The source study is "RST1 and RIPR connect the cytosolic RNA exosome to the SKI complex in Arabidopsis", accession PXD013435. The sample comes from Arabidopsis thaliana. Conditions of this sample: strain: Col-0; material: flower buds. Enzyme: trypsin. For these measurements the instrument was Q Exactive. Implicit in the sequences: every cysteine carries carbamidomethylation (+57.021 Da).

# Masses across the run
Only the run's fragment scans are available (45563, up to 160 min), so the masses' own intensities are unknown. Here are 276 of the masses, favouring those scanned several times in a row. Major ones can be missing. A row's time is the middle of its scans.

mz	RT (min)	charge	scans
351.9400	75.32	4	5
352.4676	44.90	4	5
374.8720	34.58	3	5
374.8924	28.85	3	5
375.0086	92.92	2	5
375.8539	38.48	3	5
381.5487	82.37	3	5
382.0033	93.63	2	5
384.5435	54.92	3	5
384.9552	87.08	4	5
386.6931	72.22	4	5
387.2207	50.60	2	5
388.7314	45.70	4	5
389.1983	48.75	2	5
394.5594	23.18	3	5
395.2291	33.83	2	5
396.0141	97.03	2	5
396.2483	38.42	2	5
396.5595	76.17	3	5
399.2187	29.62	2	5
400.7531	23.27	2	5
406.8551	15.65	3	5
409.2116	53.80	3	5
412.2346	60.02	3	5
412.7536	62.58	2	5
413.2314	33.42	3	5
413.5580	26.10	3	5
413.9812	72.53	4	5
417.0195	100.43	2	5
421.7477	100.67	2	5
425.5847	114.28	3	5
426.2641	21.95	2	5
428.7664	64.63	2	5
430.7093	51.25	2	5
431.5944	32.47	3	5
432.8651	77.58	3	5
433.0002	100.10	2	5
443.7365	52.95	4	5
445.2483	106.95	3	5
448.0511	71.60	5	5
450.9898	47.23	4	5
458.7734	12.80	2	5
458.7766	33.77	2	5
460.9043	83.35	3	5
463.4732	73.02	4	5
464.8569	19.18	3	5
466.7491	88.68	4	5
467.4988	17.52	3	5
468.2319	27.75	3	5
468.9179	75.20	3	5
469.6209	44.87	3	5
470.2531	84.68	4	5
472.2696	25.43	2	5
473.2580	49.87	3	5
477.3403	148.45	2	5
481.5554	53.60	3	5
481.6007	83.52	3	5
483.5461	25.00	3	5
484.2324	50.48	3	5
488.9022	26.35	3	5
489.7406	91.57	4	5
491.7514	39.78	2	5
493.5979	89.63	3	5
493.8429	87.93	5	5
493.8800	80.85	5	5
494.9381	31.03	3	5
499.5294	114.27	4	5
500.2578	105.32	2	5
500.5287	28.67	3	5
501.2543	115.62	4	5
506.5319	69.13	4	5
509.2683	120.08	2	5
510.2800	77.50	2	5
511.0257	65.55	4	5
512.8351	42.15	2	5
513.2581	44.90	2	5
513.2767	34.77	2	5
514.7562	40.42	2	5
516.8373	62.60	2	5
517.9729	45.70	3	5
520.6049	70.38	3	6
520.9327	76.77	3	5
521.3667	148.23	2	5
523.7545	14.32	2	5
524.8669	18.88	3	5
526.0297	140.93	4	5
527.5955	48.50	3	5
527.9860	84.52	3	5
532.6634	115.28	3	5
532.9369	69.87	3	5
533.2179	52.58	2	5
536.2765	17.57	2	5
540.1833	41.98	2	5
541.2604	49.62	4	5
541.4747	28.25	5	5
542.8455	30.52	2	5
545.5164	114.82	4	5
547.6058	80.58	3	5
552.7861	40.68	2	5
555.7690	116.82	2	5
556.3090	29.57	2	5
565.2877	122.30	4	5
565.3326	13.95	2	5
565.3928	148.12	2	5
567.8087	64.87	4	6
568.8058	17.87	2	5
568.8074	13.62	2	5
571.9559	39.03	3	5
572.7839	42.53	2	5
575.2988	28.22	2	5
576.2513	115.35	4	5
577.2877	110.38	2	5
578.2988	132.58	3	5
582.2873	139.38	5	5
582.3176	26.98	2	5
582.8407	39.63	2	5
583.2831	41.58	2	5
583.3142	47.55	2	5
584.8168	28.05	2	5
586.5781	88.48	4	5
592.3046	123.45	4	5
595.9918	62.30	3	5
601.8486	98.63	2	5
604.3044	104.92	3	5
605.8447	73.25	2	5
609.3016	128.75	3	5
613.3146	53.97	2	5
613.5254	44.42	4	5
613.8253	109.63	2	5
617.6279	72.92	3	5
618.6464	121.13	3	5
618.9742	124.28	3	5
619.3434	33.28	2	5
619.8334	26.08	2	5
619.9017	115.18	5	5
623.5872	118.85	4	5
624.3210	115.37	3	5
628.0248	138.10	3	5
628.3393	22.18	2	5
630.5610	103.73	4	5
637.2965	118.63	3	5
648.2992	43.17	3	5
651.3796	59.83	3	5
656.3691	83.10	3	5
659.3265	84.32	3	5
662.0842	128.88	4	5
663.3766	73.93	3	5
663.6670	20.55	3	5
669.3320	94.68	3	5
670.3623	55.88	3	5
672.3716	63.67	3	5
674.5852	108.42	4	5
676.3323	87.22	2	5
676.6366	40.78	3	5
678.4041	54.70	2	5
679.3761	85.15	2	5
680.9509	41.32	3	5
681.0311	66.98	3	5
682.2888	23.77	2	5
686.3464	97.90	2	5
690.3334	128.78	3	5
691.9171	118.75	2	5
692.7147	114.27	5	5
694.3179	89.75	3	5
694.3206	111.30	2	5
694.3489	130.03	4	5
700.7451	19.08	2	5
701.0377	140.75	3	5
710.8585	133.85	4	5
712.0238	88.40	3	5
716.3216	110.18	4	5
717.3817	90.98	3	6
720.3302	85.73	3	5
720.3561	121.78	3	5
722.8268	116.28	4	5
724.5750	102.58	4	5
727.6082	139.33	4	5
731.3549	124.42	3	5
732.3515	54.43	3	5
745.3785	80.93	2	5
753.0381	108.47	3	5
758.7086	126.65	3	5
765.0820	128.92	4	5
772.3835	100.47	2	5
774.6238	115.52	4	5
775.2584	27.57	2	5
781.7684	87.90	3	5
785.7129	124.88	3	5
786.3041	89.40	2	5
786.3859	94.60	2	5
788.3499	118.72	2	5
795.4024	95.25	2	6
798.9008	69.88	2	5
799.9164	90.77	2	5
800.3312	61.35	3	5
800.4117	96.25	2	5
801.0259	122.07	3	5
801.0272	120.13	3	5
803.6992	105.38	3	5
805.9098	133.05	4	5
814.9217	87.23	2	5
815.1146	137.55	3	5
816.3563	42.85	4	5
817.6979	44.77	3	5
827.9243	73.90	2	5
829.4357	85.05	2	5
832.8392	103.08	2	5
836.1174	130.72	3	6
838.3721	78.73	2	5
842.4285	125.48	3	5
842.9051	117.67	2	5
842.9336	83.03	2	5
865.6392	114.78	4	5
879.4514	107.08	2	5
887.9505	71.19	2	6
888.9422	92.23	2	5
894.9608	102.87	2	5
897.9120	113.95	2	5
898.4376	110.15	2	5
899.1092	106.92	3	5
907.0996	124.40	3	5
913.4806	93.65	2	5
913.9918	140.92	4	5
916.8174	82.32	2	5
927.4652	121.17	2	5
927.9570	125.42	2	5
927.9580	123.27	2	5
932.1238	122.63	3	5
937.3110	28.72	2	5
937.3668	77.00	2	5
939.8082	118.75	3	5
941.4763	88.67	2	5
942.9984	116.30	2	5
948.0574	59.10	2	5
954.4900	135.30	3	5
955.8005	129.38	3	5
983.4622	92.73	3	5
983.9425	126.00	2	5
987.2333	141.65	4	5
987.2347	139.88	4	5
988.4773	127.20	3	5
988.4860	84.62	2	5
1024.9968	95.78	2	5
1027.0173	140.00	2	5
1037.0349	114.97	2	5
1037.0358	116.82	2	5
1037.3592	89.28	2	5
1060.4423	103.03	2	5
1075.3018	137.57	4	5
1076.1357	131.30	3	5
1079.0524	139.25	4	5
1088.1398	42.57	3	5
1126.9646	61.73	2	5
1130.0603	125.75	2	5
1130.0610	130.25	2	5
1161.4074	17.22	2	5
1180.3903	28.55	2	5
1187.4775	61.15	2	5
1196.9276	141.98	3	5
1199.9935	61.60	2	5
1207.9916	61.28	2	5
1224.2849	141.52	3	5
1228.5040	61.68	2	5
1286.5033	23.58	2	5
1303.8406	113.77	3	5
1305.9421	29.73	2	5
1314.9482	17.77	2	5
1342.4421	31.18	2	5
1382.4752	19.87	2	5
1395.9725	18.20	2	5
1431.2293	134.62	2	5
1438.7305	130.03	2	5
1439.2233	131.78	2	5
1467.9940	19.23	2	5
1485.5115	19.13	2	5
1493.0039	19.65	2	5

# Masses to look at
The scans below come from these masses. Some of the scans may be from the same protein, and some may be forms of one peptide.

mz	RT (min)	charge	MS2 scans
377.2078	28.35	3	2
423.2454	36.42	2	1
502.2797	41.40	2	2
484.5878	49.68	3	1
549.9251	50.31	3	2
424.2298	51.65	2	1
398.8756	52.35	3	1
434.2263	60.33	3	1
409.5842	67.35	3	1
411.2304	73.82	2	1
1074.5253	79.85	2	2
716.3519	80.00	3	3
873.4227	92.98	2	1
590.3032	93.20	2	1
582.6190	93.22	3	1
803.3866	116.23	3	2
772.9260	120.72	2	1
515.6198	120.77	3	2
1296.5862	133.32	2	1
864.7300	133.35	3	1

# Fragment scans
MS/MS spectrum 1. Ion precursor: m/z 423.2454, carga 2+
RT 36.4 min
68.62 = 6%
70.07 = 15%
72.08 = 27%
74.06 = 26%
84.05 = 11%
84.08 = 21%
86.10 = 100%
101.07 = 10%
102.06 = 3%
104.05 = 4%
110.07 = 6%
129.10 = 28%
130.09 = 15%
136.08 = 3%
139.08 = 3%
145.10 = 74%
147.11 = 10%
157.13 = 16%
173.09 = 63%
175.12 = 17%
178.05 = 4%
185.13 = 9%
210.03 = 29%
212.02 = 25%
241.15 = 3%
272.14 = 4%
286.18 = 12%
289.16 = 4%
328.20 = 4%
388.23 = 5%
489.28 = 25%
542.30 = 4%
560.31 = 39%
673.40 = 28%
Assignments: y1 +R 175.12, y2 +N 289.16, y3 +V 388.23, y4 +T 489.28, y5 +A 560.31, y6 +L 673.40, b2 +TA 173.09, b3 +L 286.18, y2-17 272.14, y5-18 542.30, y6-18^2+ 328.20, a1 74.06, a2 145.10, int AL-28 157.13, int AL 185.13, V immonium 72.08, L/I immonium 86.10
Sequences that fit:
#1 TALATVNR (secure)
Protein: Alkane hydroxylase MAH1 (CYP96A15, Q9FVS9)

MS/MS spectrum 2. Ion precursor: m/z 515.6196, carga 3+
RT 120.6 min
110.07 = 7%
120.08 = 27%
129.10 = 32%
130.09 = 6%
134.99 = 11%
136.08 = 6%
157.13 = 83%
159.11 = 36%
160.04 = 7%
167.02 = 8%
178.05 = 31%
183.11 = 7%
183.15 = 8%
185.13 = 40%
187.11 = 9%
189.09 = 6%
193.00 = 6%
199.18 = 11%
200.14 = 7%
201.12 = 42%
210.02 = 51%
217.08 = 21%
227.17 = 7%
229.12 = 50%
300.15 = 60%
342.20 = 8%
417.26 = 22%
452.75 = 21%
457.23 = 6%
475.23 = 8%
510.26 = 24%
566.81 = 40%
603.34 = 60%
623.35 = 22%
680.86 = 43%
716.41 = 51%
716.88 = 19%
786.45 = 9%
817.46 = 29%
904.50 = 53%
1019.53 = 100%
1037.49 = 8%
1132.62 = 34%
Assignments: y3 +NRK 417.26, y4 +W 603.34, y6 +TL 817.46, y7 +S 904.50, y7^2+ 452.75, y8 +D 1019.53, y8^2+ 510.26, y9 +L 1132.62, y9^2+ 566.81, y10^2+ +L 623.35, y11^2+ +D 680.86, b2 +LA 185.13, b3 +D 300.15, y1-18 129.10, y1-17 130.09, a2 157.13, int ST 189.09, int LL-28 199.18, int DL-28 201.12, int LL 227.17, int DL 229.12, int DLL 342.20, int DLLD 457.23
Sequences that fit:
#1 LADLLDSTLWNRK (secure)
Protein: Dynamin-like protein ARC5 (ARC5, Q84N64)

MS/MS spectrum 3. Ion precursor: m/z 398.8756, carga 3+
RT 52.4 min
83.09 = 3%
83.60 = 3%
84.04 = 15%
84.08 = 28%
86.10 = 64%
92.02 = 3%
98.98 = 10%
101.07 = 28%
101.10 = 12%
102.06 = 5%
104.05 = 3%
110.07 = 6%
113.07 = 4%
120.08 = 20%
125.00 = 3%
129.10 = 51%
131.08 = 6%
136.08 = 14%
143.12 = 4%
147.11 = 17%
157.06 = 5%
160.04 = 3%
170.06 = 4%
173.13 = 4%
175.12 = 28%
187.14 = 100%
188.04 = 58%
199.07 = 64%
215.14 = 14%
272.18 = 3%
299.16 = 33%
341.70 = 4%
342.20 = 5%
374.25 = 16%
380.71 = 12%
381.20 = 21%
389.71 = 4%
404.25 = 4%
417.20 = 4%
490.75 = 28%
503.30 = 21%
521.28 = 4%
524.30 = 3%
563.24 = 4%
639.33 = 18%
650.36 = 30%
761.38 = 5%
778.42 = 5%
Assignments: y1 +R 175.12, y3 +AK 374.25, y4 +E 503.30, y5 +F 650.36, y6 +Q 778.42, y6^2+ 389.71, y8^2+ +SD 490.75, b2 +TL 215.14, b4 +SD 417.20, y6-17 761.38, y6-18^2+ 380.71, y6-17^2+ 381.20, a2 187.14, E-18 immonium 84.04, K-17 immonium 84.08, L/I immonium 86.10, Q immonium 101.07, E immonium 102.06, F immonium 120.08
Sequences that fit:
#1 TLSDQFEAKR (secure)
Protein: Large ribosomal subunit protein eL19x (RPL19A, Q9SRX2) (or a close relative)

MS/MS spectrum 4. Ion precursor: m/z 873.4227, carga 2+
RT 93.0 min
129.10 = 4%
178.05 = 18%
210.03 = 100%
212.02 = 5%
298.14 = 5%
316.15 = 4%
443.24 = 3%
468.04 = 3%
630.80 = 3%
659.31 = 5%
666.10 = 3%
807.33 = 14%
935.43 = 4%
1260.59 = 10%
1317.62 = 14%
Assignments: y7 807.33, y8 +K 935.43, y11 +PDI 1260.59, y11^2+ 630.80, y12 +G 1317.62, y12^2+ 659.31, b3 +DSL 316.15, b3-18 298.14
Sequences that fit:
#1 DSLLGPDIKPDDSMSR (probable)
Protein: Syntaxin-51 (SYP51, Q9SA23)

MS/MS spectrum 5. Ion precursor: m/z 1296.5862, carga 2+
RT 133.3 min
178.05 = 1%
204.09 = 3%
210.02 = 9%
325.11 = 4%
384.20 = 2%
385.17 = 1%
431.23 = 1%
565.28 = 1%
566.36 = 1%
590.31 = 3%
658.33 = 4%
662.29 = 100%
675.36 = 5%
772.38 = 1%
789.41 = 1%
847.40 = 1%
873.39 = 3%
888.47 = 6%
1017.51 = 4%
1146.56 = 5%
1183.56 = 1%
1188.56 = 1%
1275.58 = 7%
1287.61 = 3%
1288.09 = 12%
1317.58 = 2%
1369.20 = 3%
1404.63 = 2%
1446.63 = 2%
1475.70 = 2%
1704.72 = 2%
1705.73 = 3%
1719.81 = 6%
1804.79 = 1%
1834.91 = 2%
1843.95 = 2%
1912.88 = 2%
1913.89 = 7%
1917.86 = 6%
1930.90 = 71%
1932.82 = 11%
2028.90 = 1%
Assignments: y4 431.23, y6 +PF 675.36, y7 +N 789.41, y8 +V 888.47, y9 +E 1017.51, y10 +E 1146.56, y11 +E 1275.58, y12 +E 1404.63, y13 +A 1475.70, y15 +PF 1719.81, y17 +PN 1930.90, b3 +[+42.0106]-ANR 384.20, b5 +YD 662.29, b7 +PN 873.39, b10 +PFA 1188.56, b11 +E 1317.58, b12 +E 1446.63, b14 +EE 1704.72, y6-17 658.33, y7-17 772.38, y17-18 1912.88, y17-17 1913.89, y18-17 2028.90, prec-18^2+ 1287.61, prec-17^2+ 1288.09, b14 M+1 1705.73
Sequences that fit:
#1 [+42.0106]-ANRYDPNPFAEEEEVNPFANAR (secure)
Protein: Secretory carrier-associated membrane protein 3 (SCAMP3, Q9M5P2)

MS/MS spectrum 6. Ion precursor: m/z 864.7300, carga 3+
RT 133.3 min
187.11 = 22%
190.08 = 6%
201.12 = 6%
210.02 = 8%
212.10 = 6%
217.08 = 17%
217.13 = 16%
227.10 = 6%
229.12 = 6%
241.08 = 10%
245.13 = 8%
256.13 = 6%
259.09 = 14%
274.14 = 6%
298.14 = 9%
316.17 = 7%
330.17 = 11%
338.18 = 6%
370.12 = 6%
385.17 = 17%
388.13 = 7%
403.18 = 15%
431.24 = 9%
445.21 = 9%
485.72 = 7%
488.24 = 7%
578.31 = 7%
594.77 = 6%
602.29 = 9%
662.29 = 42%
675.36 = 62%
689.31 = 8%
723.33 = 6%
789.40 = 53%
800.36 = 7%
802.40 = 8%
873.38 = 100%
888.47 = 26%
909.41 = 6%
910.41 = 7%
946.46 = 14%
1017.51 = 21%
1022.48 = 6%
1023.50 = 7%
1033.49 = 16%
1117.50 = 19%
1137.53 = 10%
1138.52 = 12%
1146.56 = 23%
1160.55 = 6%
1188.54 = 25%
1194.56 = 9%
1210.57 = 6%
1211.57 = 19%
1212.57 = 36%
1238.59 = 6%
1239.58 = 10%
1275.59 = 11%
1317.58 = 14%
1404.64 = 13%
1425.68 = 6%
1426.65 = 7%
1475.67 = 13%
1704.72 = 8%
The same neutral mass as scan 5, in a different charge state and at about the same time. Shared peaks include scan 5's y6, y7, y8, y9, y10, y11, y12 and y13.
Assignments: y4 431.24, y5 +F 578.31, y6 +P 675.36, y6^2+ 338.18, y7 +N 789.40, y8 +V 888.47, y9 +E 1017.51, y10 +E 1146.56, y11 +E 1275.59, y12 +E 1404.64, y13 +A 1475.67, b5 662.29, b7 +PN 873.38, b8^2+ +P 485.72, b9 +F 1117.50, b10 +A 1188.54, b10^2+ 594.77, b11 +E 1317.58, b14 +EEE 1704.72, a10 1160.55, int EV-28 201.12, int PN 212.10, int PF-28 217.13, int EV 229.12, int EE-18 241.08, int PF 245.13, int EE 259.09, int PFA 316.17, int EEE-18 370.12, int EEE 388.13, int PFAE 445.21
Sequences that fit:
#1 [+42.0106]-ANRYDPNPFAEEEEVNPFANAR (secure)
Protein: Secretory carrier-associated membrane protein 3 (SCAMP3, Q9M5P2)

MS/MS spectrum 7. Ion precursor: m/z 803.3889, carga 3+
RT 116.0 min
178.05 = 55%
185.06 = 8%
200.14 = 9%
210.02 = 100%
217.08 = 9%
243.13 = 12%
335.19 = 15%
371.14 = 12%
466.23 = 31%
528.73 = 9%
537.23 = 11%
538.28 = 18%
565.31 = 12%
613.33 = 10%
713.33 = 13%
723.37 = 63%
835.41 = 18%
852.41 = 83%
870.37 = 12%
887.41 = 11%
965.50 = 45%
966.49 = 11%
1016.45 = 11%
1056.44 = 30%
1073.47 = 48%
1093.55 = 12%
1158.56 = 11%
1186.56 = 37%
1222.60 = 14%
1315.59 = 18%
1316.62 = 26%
Assignments: y3 +STK 335.19, y4 +M 466.23, y5 +V 565.31, y7 +GT 723.37, y8 +E 852.41, y9 +L 965.50, y10 +Q 1093.55, y11 +E 1222.60, b7 887.41, b8 +E 1016.45, b9 +G 1073.47, b9^2+ 537.23, b10 +L 1186.56, b11 +E 1315.59, y10-18^2+ 538.28, b7-17 870.37, b9-17 1056.44, b9-17^2+ 528.73, b12-18^2+ 713.33, a2 200.14, a10 1158.56, int LE 243.13
Sequences that fit:
#1 QVMREQDEGLEQLEGTVMSTK (secure)
Protein: Syntaxin-51 (SYP51, Q9SA23)

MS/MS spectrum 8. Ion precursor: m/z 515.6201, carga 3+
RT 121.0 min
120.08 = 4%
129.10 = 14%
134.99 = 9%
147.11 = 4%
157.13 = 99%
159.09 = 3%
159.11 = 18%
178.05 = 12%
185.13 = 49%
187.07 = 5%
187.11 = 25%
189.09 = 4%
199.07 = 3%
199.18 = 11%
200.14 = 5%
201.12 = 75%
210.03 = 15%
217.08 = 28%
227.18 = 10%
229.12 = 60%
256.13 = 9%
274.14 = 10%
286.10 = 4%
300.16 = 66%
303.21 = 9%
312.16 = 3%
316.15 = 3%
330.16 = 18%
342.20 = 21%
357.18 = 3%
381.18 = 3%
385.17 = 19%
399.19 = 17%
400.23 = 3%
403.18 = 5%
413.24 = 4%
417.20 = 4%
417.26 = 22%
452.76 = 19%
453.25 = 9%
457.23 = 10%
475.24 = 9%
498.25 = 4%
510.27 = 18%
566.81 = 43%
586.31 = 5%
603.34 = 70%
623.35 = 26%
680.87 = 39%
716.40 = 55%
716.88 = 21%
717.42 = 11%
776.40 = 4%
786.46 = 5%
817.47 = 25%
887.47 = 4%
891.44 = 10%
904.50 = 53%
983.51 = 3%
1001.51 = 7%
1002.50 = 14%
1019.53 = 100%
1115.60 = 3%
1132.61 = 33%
The same precursor as scan 2 and at about the same time. Recurring here: scan 2's y7, y7^2+, y8, y8^2+, y9, y9^2+, y10^2+ and y11^2+.
Assignments: y1 +K 147.11, y2 +R 303.21, y3 +N 417.26, y4 +W 603.34, y6 +TL 817.47, y7 +S 904.50, y7^2+ 452.76, y8 +D 1019.53, y8^2+ 510.27, y9 +L 1132.61, y9^2+ 566.81, y10^2+ +L 623.35, y11^2+ +D 680.87, b2 +LA 185.13, b3 +D 300.16, b4 +L 413.24, y1-18 129.10, y3-17 400.23, y4-17 586.31, y7-17 887.47, y8-18 1001.51, y8-17 1002.50, a2 157.13, int AD 187.07, int ST 189.09, int LL-28 199.18, int DL-28 201.12, int LL 227.18, int DL 229.12, int LDS 316.15, int DLL 342.20, int WNR 457.23, W immonium 159.09
Sequences that fit:
#1 LADLLDSTLWNRK (secure)
Protein: Dynamin-like protein ARC5 (ARC5, Q84N64)

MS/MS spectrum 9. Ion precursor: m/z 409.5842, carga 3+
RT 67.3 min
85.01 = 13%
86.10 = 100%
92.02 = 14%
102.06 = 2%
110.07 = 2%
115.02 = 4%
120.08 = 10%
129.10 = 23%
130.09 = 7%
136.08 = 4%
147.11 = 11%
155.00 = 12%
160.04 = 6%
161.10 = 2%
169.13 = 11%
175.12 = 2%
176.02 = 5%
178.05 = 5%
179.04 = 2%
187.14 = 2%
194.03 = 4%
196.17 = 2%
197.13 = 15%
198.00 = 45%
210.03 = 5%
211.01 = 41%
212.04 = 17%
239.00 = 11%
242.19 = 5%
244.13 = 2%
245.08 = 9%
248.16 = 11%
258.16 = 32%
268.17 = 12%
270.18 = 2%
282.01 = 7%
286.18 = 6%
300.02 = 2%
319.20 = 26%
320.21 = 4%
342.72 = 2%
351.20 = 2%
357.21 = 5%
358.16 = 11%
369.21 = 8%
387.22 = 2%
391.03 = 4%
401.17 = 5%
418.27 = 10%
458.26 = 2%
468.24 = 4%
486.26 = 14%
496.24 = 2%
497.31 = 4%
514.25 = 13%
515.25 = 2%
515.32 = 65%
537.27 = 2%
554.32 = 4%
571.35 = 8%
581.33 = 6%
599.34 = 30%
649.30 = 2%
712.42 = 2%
Assignments: y1 +K 147.11, y2 +T 248.16, y3 +A 319.20, y4 +V 418.27, y5 +P 515.32, y5^2+ 258.16, b2 +LK 242.19, b3 +D 357.21, b4 +E 486.26, b5 +I 599.34, b6 +I 712.42, y1-18 129.10, y1-17 130.09, y5-18 497.31, b4-18 468.24, b5-18 581.33, a4 458.26, a5 571.35, int PV-28 169.13, int PV 197.13, int KD 244.13, int DE 245.08, int PVA 268.17, int DEI 358.16, int PVAT 369.21, L/I immonium 86.10, E immonium 102.06
Sequences that fit:
#1 LKDEIIPVATK (secure)
Protein: 3-ketoacyl-CoA thiolase 5, peroxisomal (KAT5, Q570C8)

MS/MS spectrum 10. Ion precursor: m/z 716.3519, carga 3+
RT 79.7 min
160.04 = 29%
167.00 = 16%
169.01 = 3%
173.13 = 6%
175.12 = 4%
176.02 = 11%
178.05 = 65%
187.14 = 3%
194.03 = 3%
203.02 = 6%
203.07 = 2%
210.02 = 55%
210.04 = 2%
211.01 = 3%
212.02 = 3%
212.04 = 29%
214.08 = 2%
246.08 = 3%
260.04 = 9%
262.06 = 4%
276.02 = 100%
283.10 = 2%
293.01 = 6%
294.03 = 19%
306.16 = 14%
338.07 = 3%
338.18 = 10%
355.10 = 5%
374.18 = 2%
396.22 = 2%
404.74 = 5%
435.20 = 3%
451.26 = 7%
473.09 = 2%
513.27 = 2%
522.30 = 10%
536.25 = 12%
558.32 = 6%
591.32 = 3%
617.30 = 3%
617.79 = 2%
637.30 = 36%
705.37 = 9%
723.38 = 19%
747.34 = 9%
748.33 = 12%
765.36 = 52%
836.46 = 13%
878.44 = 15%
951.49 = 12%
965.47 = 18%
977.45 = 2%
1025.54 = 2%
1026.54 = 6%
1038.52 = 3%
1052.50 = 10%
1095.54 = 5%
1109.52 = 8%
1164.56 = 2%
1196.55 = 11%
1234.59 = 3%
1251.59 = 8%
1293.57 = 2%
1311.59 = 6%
Assignments: y1 +R 175.12, y2 +M 306.16, y3 +E 435.20, y4 +T 536.25, y5 +T 637.30, y6 +Q 765.36, y7 +I 878.44, y8 +S 965.47, y9 +S 1052.50, y10 +G 1109.52, y11 +S 1196.55, y12 +D 1311.59, b3 +LSH 338.18, b4 +L 451.26, b5 +A 522.30, b7 +SN 723.38, b8 +I 836.46, b9 +D 951.49, b10 +S 1038.52, b11 +G 1095.54, y6-18 747.34, y6-17 748.33, y6-18^2+ 374.18, y12-18 1293.57, b6-18 591.32, b12-18 1164.56, b13-18 1251.59, a2 173.13, int DS 203.07
Sequences that fit:
#1 LSHLASNIDSGSSIQTTEMR (secure)
Protein: Dynamin-like protein ARC5 (ARC5, Q84N64)

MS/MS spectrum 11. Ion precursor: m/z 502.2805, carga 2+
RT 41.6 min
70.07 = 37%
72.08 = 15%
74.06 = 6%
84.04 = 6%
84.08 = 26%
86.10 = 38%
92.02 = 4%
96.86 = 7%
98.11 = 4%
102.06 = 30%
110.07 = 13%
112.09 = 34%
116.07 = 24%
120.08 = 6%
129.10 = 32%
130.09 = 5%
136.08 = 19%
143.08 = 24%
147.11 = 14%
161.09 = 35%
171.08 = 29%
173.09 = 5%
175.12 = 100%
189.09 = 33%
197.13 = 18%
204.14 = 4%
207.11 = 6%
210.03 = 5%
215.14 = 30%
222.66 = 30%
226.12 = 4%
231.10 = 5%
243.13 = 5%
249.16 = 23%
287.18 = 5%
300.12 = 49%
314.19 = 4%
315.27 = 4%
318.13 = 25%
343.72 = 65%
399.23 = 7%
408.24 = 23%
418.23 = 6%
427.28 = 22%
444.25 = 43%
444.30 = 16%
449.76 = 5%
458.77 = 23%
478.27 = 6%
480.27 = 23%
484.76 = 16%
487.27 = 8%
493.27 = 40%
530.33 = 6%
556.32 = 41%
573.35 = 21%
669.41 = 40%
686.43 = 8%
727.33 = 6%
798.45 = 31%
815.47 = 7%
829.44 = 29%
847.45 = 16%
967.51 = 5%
Assignments: y1 +R 175.12, y3 +LR 444.30, y4 +E 573.35, y4^2+ 287.18, y5 +I 686.43, y5^2+ 343.72, y6 +E 815.47, y6^2+ 408.24, y7^2+ +T 458.77, b2 +ST 189.09, b3 +E 318.13, b7 829.44, y2-17 314.19, y3-17 427.28, y4-17 556.32, y5-17 669.41, y6-17 798.45, y6-18^2+ 399.23, y7-18^2+ 449.76, b2-18 171.08, b3-18 300.12, a2 161.09, prec-18^2+ 493.27, int EI-28 215.14, int TE 231.10, int EI 243.13, T immonium 74.06, E-18 immonium 84.04, L/I immonium 86.10, E immonium 102.06, R-17 immonium 112.09
Sequences that fit:
#1 STEIELRR (secure)
Protein: Dynamin-like protein ARC5 (ARC5, Q84N64)

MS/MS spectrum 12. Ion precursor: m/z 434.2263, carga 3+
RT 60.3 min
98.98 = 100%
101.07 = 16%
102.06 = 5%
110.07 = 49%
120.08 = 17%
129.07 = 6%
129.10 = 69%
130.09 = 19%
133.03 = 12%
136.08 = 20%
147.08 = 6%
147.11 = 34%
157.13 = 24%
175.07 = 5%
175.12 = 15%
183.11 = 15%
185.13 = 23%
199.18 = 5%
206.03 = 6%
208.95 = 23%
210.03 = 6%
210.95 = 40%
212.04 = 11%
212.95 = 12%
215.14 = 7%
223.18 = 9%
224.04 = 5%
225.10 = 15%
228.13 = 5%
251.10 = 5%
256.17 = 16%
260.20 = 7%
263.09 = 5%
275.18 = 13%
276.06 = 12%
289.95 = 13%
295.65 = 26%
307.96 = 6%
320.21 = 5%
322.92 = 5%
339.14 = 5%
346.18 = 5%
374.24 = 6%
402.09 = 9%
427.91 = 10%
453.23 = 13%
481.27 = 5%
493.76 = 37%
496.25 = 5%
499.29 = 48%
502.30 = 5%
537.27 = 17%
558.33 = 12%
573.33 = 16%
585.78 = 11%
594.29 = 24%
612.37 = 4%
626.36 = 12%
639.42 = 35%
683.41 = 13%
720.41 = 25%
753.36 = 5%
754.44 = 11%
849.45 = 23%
Assignments: y1 +K 147.11, y2 +L 260.20, y3 +N 374.24, y4 +Q 502.30, y5 +A 573.33, y6 +F 720.41, y7 +E 849.45, y8^2+ +H 493.76, y9^2+ +S 537.27, y10^2+ +N 594.29, b2 +LN 228.13, y1-18 129.10, y1-17 130.09, y10-17^2+ 585.78, int NSH 339.14, Q immonium 101.07, E immonium 102.06, H immonium 110.07, F immonium 120.08
Sequences that fit:
#1 LNSHEFAQNLK (secure)
Protein: Dynamin-like protein ARC5 (ARC5, Q84N64)

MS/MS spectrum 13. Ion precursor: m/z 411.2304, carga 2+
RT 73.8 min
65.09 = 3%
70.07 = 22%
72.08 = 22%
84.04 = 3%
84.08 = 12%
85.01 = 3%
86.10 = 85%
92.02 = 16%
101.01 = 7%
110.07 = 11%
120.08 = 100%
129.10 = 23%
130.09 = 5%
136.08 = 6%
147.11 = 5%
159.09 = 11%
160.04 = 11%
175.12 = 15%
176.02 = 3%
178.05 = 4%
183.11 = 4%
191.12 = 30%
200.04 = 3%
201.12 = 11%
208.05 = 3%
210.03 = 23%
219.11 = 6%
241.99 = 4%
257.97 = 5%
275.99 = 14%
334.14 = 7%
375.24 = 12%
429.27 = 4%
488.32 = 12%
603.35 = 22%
Assignments: y1 +R 175.12, y3 +IS 375.24, y4 +I 488.32, y5 +D 603.35, b2 +FA 219.11, b3 +D 334.14, a2 191.12, int IS-18 183.11, int IS 201.12, L/I immonium 86.10, F immonium 120.08
Sequences that fit:
#1 FADIISR (uncertain)
Protein: Protein STRUBBELIG-RECEPTOR FAMILY 3 (SRF3, Q6R2K3) (or a close relative), if the peptide is right

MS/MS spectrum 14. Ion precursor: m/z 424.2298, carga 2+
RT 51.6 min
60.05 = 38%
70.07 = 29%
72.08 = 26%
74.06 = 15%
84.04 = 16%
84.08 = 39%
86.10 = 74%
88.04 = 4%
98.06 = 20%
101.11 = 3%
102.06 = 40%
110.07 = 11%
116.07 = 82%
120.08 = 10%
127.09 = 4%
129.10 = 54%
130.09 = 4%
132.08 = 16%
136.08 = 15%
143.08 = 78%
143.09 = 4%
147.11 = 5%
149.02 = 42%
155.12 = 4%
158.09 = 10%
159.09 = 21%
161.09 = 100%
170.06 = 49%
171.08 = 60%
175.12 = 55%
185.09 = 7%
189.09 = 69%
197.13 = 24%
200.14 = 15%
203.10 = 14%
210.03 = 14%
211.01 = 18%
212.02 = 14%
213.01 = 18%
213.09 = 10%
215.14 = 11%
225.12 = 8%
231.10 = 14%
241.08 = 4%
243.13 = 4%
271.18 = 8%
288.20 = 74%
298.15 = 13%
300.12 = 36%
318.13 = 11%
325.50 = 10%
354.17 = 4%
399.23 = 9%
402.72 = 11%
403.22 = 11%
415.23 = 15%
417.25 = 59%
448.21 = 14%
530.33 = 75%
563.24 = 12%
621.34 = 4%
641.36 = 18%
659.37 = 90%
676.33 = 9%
Against scan 11, this peptide measures about 156.10 Da lighter. Recurring here: scan 11's b2, b3 and y1. Moved by the same mass: scan 11's y3 to 288.20 (y2 here), y4 to 417.25 (y3 here), y5 to 530.33 (y4 here), y6 to 659.37 (y5 here).
Assignments: y1 +R 175.12, y2 +L 288.20, y3 +E 417.25, y4 +I 530.33, y5 +E 659.37, b2 +ST 189.09, b3 +E 318.13, y1-17 158.09, y2-17 271.18, y3-18 399.23, y5-18 641.36, b2-18 171.08, b3-18 300.12, a1 60.05, a2 161.09, prec-18^2+ 415.23, int TE-28 203.10, int TE-18 213.09, int EI-28 215.14, int EI-18 225.12, int TE 231.10, int EI 243.13, T immonium 74.06, E-18 immonium 84.04, L/I immonium 86.10, E immonium 102.06
Sequences that fit:
#1 STEIELR (secure)
Protein: Dynamin-like protein ARC5 (ARC5, Q84N64)

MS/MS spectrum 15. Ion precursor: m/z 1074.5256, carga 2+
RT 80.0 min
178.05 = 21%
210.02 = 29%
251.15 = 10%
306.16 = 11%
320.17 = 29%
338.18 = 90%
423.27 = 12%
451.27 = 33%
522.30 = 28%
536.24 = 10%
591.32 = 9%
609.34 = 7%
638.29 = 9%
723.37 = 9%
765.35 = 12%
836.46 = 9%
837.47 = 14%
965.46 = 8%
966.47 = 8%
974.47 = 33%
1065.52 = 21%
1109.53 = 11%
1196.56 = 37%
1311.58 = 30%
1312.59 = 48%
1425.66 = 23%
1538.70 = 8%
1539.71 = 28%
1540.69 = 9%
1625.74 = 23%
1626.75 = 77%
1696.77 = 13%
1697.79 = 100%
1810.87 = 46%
Assignments: y2 +MR 306.16, y4 +TE 536.24, y6 +QT 765.35, y8 +SI 965.46, y10 +GS 1109.53, y11 +S 1196.56, y12 +D 1311.58, y14 +NI 1538.70, y15 +S 1625.74, y16 +A 1696.77, b3 +LSH 338.18, b4 +L 451.27, b5 +A 522.30, b6 +S 609.34, b7 +N 723.37, b8 +I 836.46, b3-18 320.17, b6-18 591.32, a4 423.27, prec-17^2+ 1065.52, int HL 251.15, b8 M+1 837.47, y8 M+1 966.47, y12 M+1 1312.59, y14 M+1 1539.71, y15 M+1 1626.75, y16 M+1 1697.79
Sequences that fit:
#1 LSHLASNIDSGSSIQTTEMR isolated at M+1 (secure)
Protein: Dynamin-like protein ARC5 (ARC5, Q84N64)

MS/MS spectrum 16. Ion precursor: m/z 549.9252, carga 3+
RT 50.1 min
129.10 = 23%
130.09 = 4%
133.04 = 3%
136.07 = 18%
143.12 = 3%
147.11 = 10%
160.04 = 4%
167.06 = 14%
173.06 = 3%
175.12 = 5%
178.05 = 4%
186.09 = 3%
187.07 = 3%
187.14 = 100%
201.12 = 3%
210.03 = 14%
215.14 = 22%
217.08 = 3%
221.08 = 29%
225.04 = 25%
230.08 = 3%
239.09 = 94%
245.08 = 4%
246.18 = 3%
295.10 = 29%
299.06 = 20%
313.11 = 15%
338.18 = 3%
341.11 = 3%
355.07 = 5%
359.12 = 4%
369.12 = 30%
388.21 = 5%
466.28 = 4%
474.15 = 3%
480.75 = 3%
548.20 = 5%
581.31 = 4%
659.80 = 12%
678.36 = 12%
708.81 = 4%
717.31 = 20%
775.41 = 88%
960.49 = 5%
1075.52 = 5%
Assignments: y1 +R 175.12, y2 +Y 338.18, y3 +K 466.28, y4 +D 581.31, y5 +P 678.36, y6 +P 775.41, y6^2+ 388.21, y8 +GQ 960.49, y8^2+ 480.75, y9 +D 1075.52, y12^2+ +GGE 659.80, y13^2+ +D 717.31, b2 +TL 215.14, y13-17^2+ 708.81, a2 187.14, int DG 173.06, int GQ 186.09, int GE 187.07, int ED-28 217.08, int DGG 230.08, int ED 245.08, int DGGE 359.12, Y immonium 136.07
Sequences that fit:
#1 TLDGGEDGQPPDKYR (secure)
Protein: Synaptotagmin-1 (SYT1, Q9SKR2)

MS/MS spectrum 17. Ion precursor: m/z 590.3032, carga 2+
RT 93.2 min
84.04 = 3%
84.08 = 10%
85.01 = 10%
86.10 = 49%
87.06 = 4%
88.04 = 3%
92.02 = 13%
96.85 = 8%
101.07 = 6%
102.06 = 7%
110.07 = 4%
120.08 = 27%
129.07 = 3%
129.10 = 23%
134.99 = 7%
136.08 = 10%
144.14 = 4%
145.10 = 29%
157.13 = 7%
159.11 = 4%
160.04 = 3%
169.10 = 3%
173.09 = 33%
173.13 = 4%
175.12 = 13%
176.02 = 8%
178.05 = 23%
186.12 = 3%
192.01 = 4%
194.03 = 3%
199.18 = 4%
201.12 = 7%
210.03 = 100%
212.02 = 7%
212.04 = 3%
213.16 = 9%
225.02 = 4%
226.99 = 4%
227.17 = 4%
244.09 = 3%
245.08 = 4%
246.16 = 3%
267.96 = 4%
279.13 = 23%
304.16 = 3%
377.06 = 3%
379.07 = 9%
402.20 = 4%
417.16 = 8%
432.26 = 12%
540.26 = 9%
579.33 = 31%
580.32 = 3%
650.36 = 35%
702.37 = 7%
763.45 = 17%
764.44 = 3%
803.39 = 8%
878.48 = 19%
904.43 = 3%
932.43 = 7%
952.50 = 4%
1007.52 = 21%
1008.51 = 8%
Assignments: y1 +R 175.12, y2 +A 246.16, y4 +SV 432.26, y5 +F 579.33, y6 +A 650.36, y7 +L 763.45, y8 +D 878.48, y9 +E 1007.52, b2 +TA 173.09, b4 +ED 417.16, a2 145.10, int ED 245.08, E-18 immonium 84.04, L/I immonium 86.10, D immonium 88.04, E immonium 102.06, F immonium 120.08
Sequences that fit:
#1 TAEDLAFSVAR (probable)
#2 TAEDIAFSVAR (outside chance)
Protein: Beta-galactosidase 7 (BGAL7, Q9SCV5)

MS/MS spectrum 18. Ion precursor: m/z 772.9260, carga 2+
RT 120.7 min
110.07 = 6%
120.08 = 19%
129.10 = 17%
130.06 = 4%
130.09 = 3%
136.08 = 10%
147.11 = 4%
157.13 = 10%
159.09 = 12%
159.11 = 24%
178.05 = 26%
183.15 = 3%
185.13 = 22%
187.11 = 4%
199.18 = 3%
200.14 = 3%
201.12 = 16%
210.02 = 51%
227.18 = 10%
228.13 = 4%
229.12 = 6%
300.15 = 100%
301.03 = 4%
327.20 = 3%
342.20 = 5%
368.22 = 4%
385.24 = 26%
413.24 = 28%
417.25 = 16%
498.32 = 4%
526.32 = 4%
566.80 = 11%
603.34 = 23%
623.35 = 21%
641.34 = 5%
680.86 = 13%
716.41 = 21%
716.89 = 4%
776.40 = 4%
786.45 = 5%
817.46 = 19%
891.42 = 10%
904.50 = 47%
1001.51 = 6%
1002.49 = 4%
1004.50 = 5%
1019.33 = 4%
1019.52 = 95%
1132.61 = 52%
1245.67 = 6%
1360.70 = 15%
Same neutral mass as scan 2, in a different charge state and at about the same time. Shared peaks include that scan's y4, y6, y7, y8, y9, y9^2+, y10^2+ and y11^2+.
Assignments: y1 +K 147.11, y3 +NR 417.25, y4 +W 603.34, y5 +L 716.41, y6 +T 817.46, y7 +S 904.50, y8 +D 1019.52, y9 +L 1132.61, y9^2+ 566.80, y10^2+ +L 623.35, y11 +D 1360.70, y11^2+ 680.86, b2 +LA 185.13, b3 +D 300.15, b4 +L 413.24, b5 +L 526.32, b6 +D 641.34, y1-18 129.10, y1-17 130.09, y8-18 1001.51, y8-17 1002.49, a2 157.13, a4 385.24, a5 498.32, int LL-28 199.18, int DL-28 201.12, int LL 227.18, int DL 229.12, int DLL 342.20, W immonium 159.09
Sequences that fit:
#1 LADLLDSTLWNRK (secure)
Protein: Dynamin-like protein ARC5 (ARC5, Q84N64)

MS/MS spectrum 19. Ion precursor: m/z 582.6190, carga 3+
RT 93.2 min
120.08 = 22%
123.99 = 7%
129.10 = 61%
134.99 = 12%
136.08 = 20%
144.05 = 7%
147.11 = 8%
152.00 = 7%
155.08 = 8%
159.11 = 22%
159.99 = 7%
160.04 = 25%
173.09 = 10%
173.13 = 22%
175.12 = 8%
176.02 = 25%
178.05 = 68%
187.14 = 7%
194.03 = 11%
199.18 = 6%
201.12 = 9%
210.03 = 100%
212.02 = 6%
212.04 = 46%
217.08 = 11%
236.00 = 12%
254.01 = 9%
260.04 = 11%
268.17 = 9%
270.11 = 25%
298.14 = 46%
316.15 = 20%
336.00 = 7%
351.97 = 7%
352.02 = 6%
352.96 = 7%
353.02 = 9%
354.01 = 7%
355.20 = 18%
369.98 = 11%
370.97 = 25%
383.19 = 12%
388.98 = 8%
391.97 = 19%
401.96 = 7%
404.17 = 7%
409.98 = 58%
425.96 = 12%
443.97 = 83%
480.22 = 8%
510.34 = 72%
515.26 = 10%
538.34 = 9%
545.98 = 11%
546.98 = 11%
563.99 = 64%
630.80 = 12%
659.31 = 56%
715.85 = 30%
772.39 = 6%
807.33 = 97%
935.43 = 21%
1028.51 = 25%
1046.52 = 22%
The same neutral mass as scan 4, in a different charge state and at about the same time. The peaks in common include scan 4's b3, y7, y8, y11^2+ and y12^2+.
Assignments: y1 +R 175.12, y4 +SMS 480.22, y7 +PDD 807.33, y7^2+ 404.17, y8 +K 935.43, y11^2+ +PDI 630.80, y12^2+ +G 659.31, y13^2+ +L 715.85, y14^2+ +L 772.39, b3 +DSL 316.15, b3-18 298.14, int LGP 268.17, int GPD 270.11, int LGPD 383.19
Sequences that fit:
#1 DSLLGPDIKPDDSMSR (secure)
Protein: Syntaxin-51 (SYP51, Q9SA23)

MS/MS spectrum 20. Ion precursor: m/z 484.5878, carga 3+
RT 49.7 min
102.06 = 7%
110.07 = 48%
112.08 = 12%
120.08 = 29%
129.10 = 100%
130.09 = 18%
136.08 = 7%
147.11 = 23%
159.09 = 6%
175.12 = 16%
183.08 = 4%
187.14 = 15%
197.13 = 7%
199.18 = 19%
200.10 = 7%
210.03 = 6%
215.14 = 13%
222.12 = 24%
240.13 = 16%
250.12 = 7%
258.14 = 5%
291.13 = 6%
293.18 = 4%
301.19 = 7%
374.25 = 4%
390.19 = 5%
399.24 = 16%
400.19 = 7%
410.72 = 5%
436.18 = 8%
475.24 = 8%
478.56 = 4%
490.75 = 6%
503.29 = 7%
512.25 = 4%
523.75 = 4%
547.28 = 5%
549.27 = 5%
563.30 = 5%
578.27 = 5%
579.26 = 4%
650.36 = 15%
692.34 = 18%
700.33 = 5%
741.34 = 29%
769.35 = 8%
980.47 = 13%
Compared with scan 3, this peptide measures about 257.14 Da heavier. Shared peaks include that scan's y1, y3, y4, y5 and y8^2+.
Assignments: y1 +R 175.12, y3 +AK 374.25, y4 +E 503.29, y5 +F 650.36, y8 +SDQ 980.47, y8^2+ 490.75, y9^2+ +L 547.28, b2 +EK 258.14, b8^2+ 475.24, b2-18 240.13, a1 102.06, F immonium 120.08
Sequences that fit:
#1 EKTLSDQFEAKR (secure)
Protein: Large ribosomal subunit protein eL19x (RPL19A, Q9SRX2) (or a close relative)

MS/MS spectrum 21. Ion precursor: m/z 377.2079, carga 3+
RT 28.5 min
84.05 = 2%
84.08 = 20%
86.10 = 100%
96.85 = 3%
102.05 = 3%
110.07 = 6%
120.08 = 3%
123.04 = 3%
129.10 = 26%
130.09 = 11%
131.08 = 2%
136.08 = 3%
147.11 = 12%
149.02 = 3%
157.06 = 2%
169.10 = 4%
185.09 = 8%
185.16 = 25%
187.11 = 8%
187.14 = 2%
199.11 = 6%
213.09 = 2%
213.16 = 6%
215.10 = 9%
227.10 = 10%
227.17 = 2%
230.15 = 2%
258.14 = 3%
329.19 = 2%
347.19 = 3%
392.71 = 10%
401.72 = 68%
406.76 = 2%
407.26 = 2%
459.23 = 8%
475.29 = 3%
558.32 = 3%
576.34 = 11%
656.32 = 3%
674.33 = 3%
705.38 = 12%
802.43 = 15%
Assignments: y1 +K 147.11, y3 +AE 347.19, y4 +K 475.29, y5 +T 576.34, y6 +E 705.38, y7 +P 802.43, y7^2+ 401.72, y8^2+ +D 459.23, b2 +IV 213.16, y1-18 129.10, y1-17 130.09, y2-18 258.14, y5-18 558.32, y7-18^2+ 392.71, a2 185.16, int DP-28 185.09, int VD-28 187.11, int PE-28 199.11, int DP 213.09, int VD 215.10, int PE 227.10, int TK 230.15, int PETKAE 656.32, E-18 immonium 84.05, K-17 immonium 84.08, L/I immonium 86.10, E immonium 102.05
Sequences that fit:
#1 IVDPETKAEK (secure)
Protein: 3-ketoacyl-CoA thiolase 5, peroxisomal (KAT5, Q570C8)

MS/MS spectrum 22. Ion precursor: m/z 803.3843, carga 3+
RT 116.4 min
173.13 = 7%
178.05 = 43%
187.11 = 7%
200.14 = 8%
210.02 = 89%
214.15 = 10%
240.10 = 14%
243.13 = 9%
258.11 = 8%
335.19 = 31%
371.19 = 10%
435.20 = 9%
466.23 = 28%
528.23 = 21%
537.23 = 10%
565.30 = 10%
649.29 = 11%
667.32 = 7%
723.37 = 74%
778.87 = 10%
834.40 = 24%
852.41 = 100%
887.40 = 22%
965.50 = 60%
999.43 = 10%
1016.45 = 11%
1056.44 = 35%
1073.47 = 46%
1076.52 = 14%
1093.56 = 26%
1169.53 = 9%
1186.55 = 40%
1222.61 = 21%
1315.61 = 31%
Same precursor as scan 7 and at about the same time. Recurring here: scan 7's y3, y4, y5, y7, y8, y9, y10 and y11.
Assignments: y3 +STK 335.19, y4 +M 466.23, y5 +V 565.30, y7 +GT 723.37, y8 +E 852.41, y9 +L 965.50, y10 +Q 1093.56, y11 +E 1222.61, b7 887.40, b8 +E 1016.45, b9 +G 1073.47, b9^2+ 537.23, b10 +L 1186.55, b11 +E 1315.61, b13^2+ +QL 778.87, y8-18 834.40, y10-17 1076.52, b7-18^2+ 435.20, b8-17 999.43, b9-17 1056.44, b9-18^2+ 528.23, b10-17 1169.53, b11-18^2+ 649.29, a2 200.14, int EQ-18 240.10, int LE 243.13, int EQ 258.11, int LEQ 371.19
Sequences that fit:
#1 QVMREQDEGLEQLEGTVMSTK (secure)
Protein: Syntaxin-51 (SYP51, Q9SA23)

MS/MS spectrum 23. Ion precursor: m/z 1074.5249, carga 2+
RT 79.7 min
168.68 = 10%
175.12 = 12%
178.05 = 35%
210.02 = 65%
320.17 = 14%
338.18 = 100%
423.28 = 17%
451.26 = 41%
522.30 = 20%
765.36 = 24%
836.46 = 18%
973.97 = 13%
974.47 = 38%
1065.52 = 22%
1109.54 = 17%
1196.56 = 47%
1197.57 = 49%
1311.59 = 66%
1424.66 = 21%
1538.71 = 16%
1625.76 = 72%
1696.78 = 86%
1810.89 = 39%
Assignments: y1 +R 175.12, y6 765.36, y10 1109.54, y11 +S 1196.56, y12 +D 1311.59, y13 +I 1424.66, y14 +N 1538.71, y15 +S 1625.76, y16 +A 1696.78, y18^2+ +HL 973.97, b3 +LSH 338.18, b4 +L 451.26, b5 +A 522.30, b8 +SNI 836.46, b3-18 320.17, a4 423.28, prec-17^2+ 1065.52, y18^2+ M+1 974.47, y11 M+1 1197.57
Sequences that fit:
#1 LSHLASNIDSGSSIQTTEMR isolated at M+1 (secure)
Protein: Dynamin-like protein ARC5 (ARC5, Q84N64)

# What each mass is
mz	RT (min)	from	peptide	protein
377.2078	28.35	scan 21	IVDPETKAEK	KAT5
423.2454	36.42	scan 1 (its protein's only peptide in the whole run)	TALATVNR	CYP96A15 (rests on one peptide)
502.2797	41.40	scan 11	STEIELRR	ARC5
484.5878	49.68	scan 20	EKTLSDQFEAKR	RPL19A (or a close relative)
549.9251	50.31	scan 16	TLDGGEDGQPPDKYR	SYT1
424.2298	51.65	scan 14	STEIELR	ARC5
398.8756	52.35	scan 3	TLSDQFEAKR	RPL19A (or a close relative)
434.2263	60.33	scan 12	LNSHEFAQNLK	ARC5
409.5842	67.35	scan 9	LKDEIIPVATK	KAT5
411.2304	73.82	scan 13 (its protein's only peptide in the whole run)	FADIISR (uncertain)	SRF3 (or a close relative), if the peptide is right (rests on one peptide)
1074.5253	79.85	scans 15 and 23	LSHLASNIDSGSSIQTTEMR isolated at M+1	ARC5
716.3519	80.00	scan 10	LSHLASNIDSGSSIQTTEMR	ARC5
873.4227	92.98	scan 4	DSLLGPDIKPDDSMSR	SYP51
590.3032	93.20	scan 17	TAEDLAFSVAR	BGAL7
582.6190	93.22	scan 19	DSLLGPDIKPDDSMSR	SYP51
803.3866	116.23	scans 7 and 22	QVMREQDEGLEQLEGTVMSTK	SYP51
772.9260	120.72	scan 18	LADLLDSTLWNRK	ARC5
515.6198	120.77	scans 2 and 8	LADLLDSTLWNRK	ARC5
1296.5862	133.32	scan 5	[+42.0106]-ANRYDPNPFAEEEEVNPFANAR	SCAMP3
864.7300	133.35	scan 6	[+42.0106]-ANRYDPNPFAEEEEVNPFANAR	SCAMP3

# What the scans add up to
- Scans 2, 8, 10, 11, 12, 14, 15, 18 and 23: 5 peptides of Dynamin-like protein ARC5 (ARC5, Q84N64). These scans cover residues 628-660, 739-746 and 761-771 of its 777 residues.
- Scans 3 and 20: 2 peptides of Large ribosomal subunit protein eL19x (RPL19A, Q9SRX2). These scans cover residues 152-163 of its 214 residues. Each could also come from a close relative.
- Scans 4, 7, 19 and 22: 2 peptides of Syntaxin-51 (SYP51, Q9SA23). These scans cover residues 107-122 and 137-157 of its 232 residues.
- Scans 9 and 21: 2 peptides of 3-ketoacyl-CoA thiolase 5, peroxisomal (KAT5, Q570C8). These scans cover residues 235-255 of its 457 residues.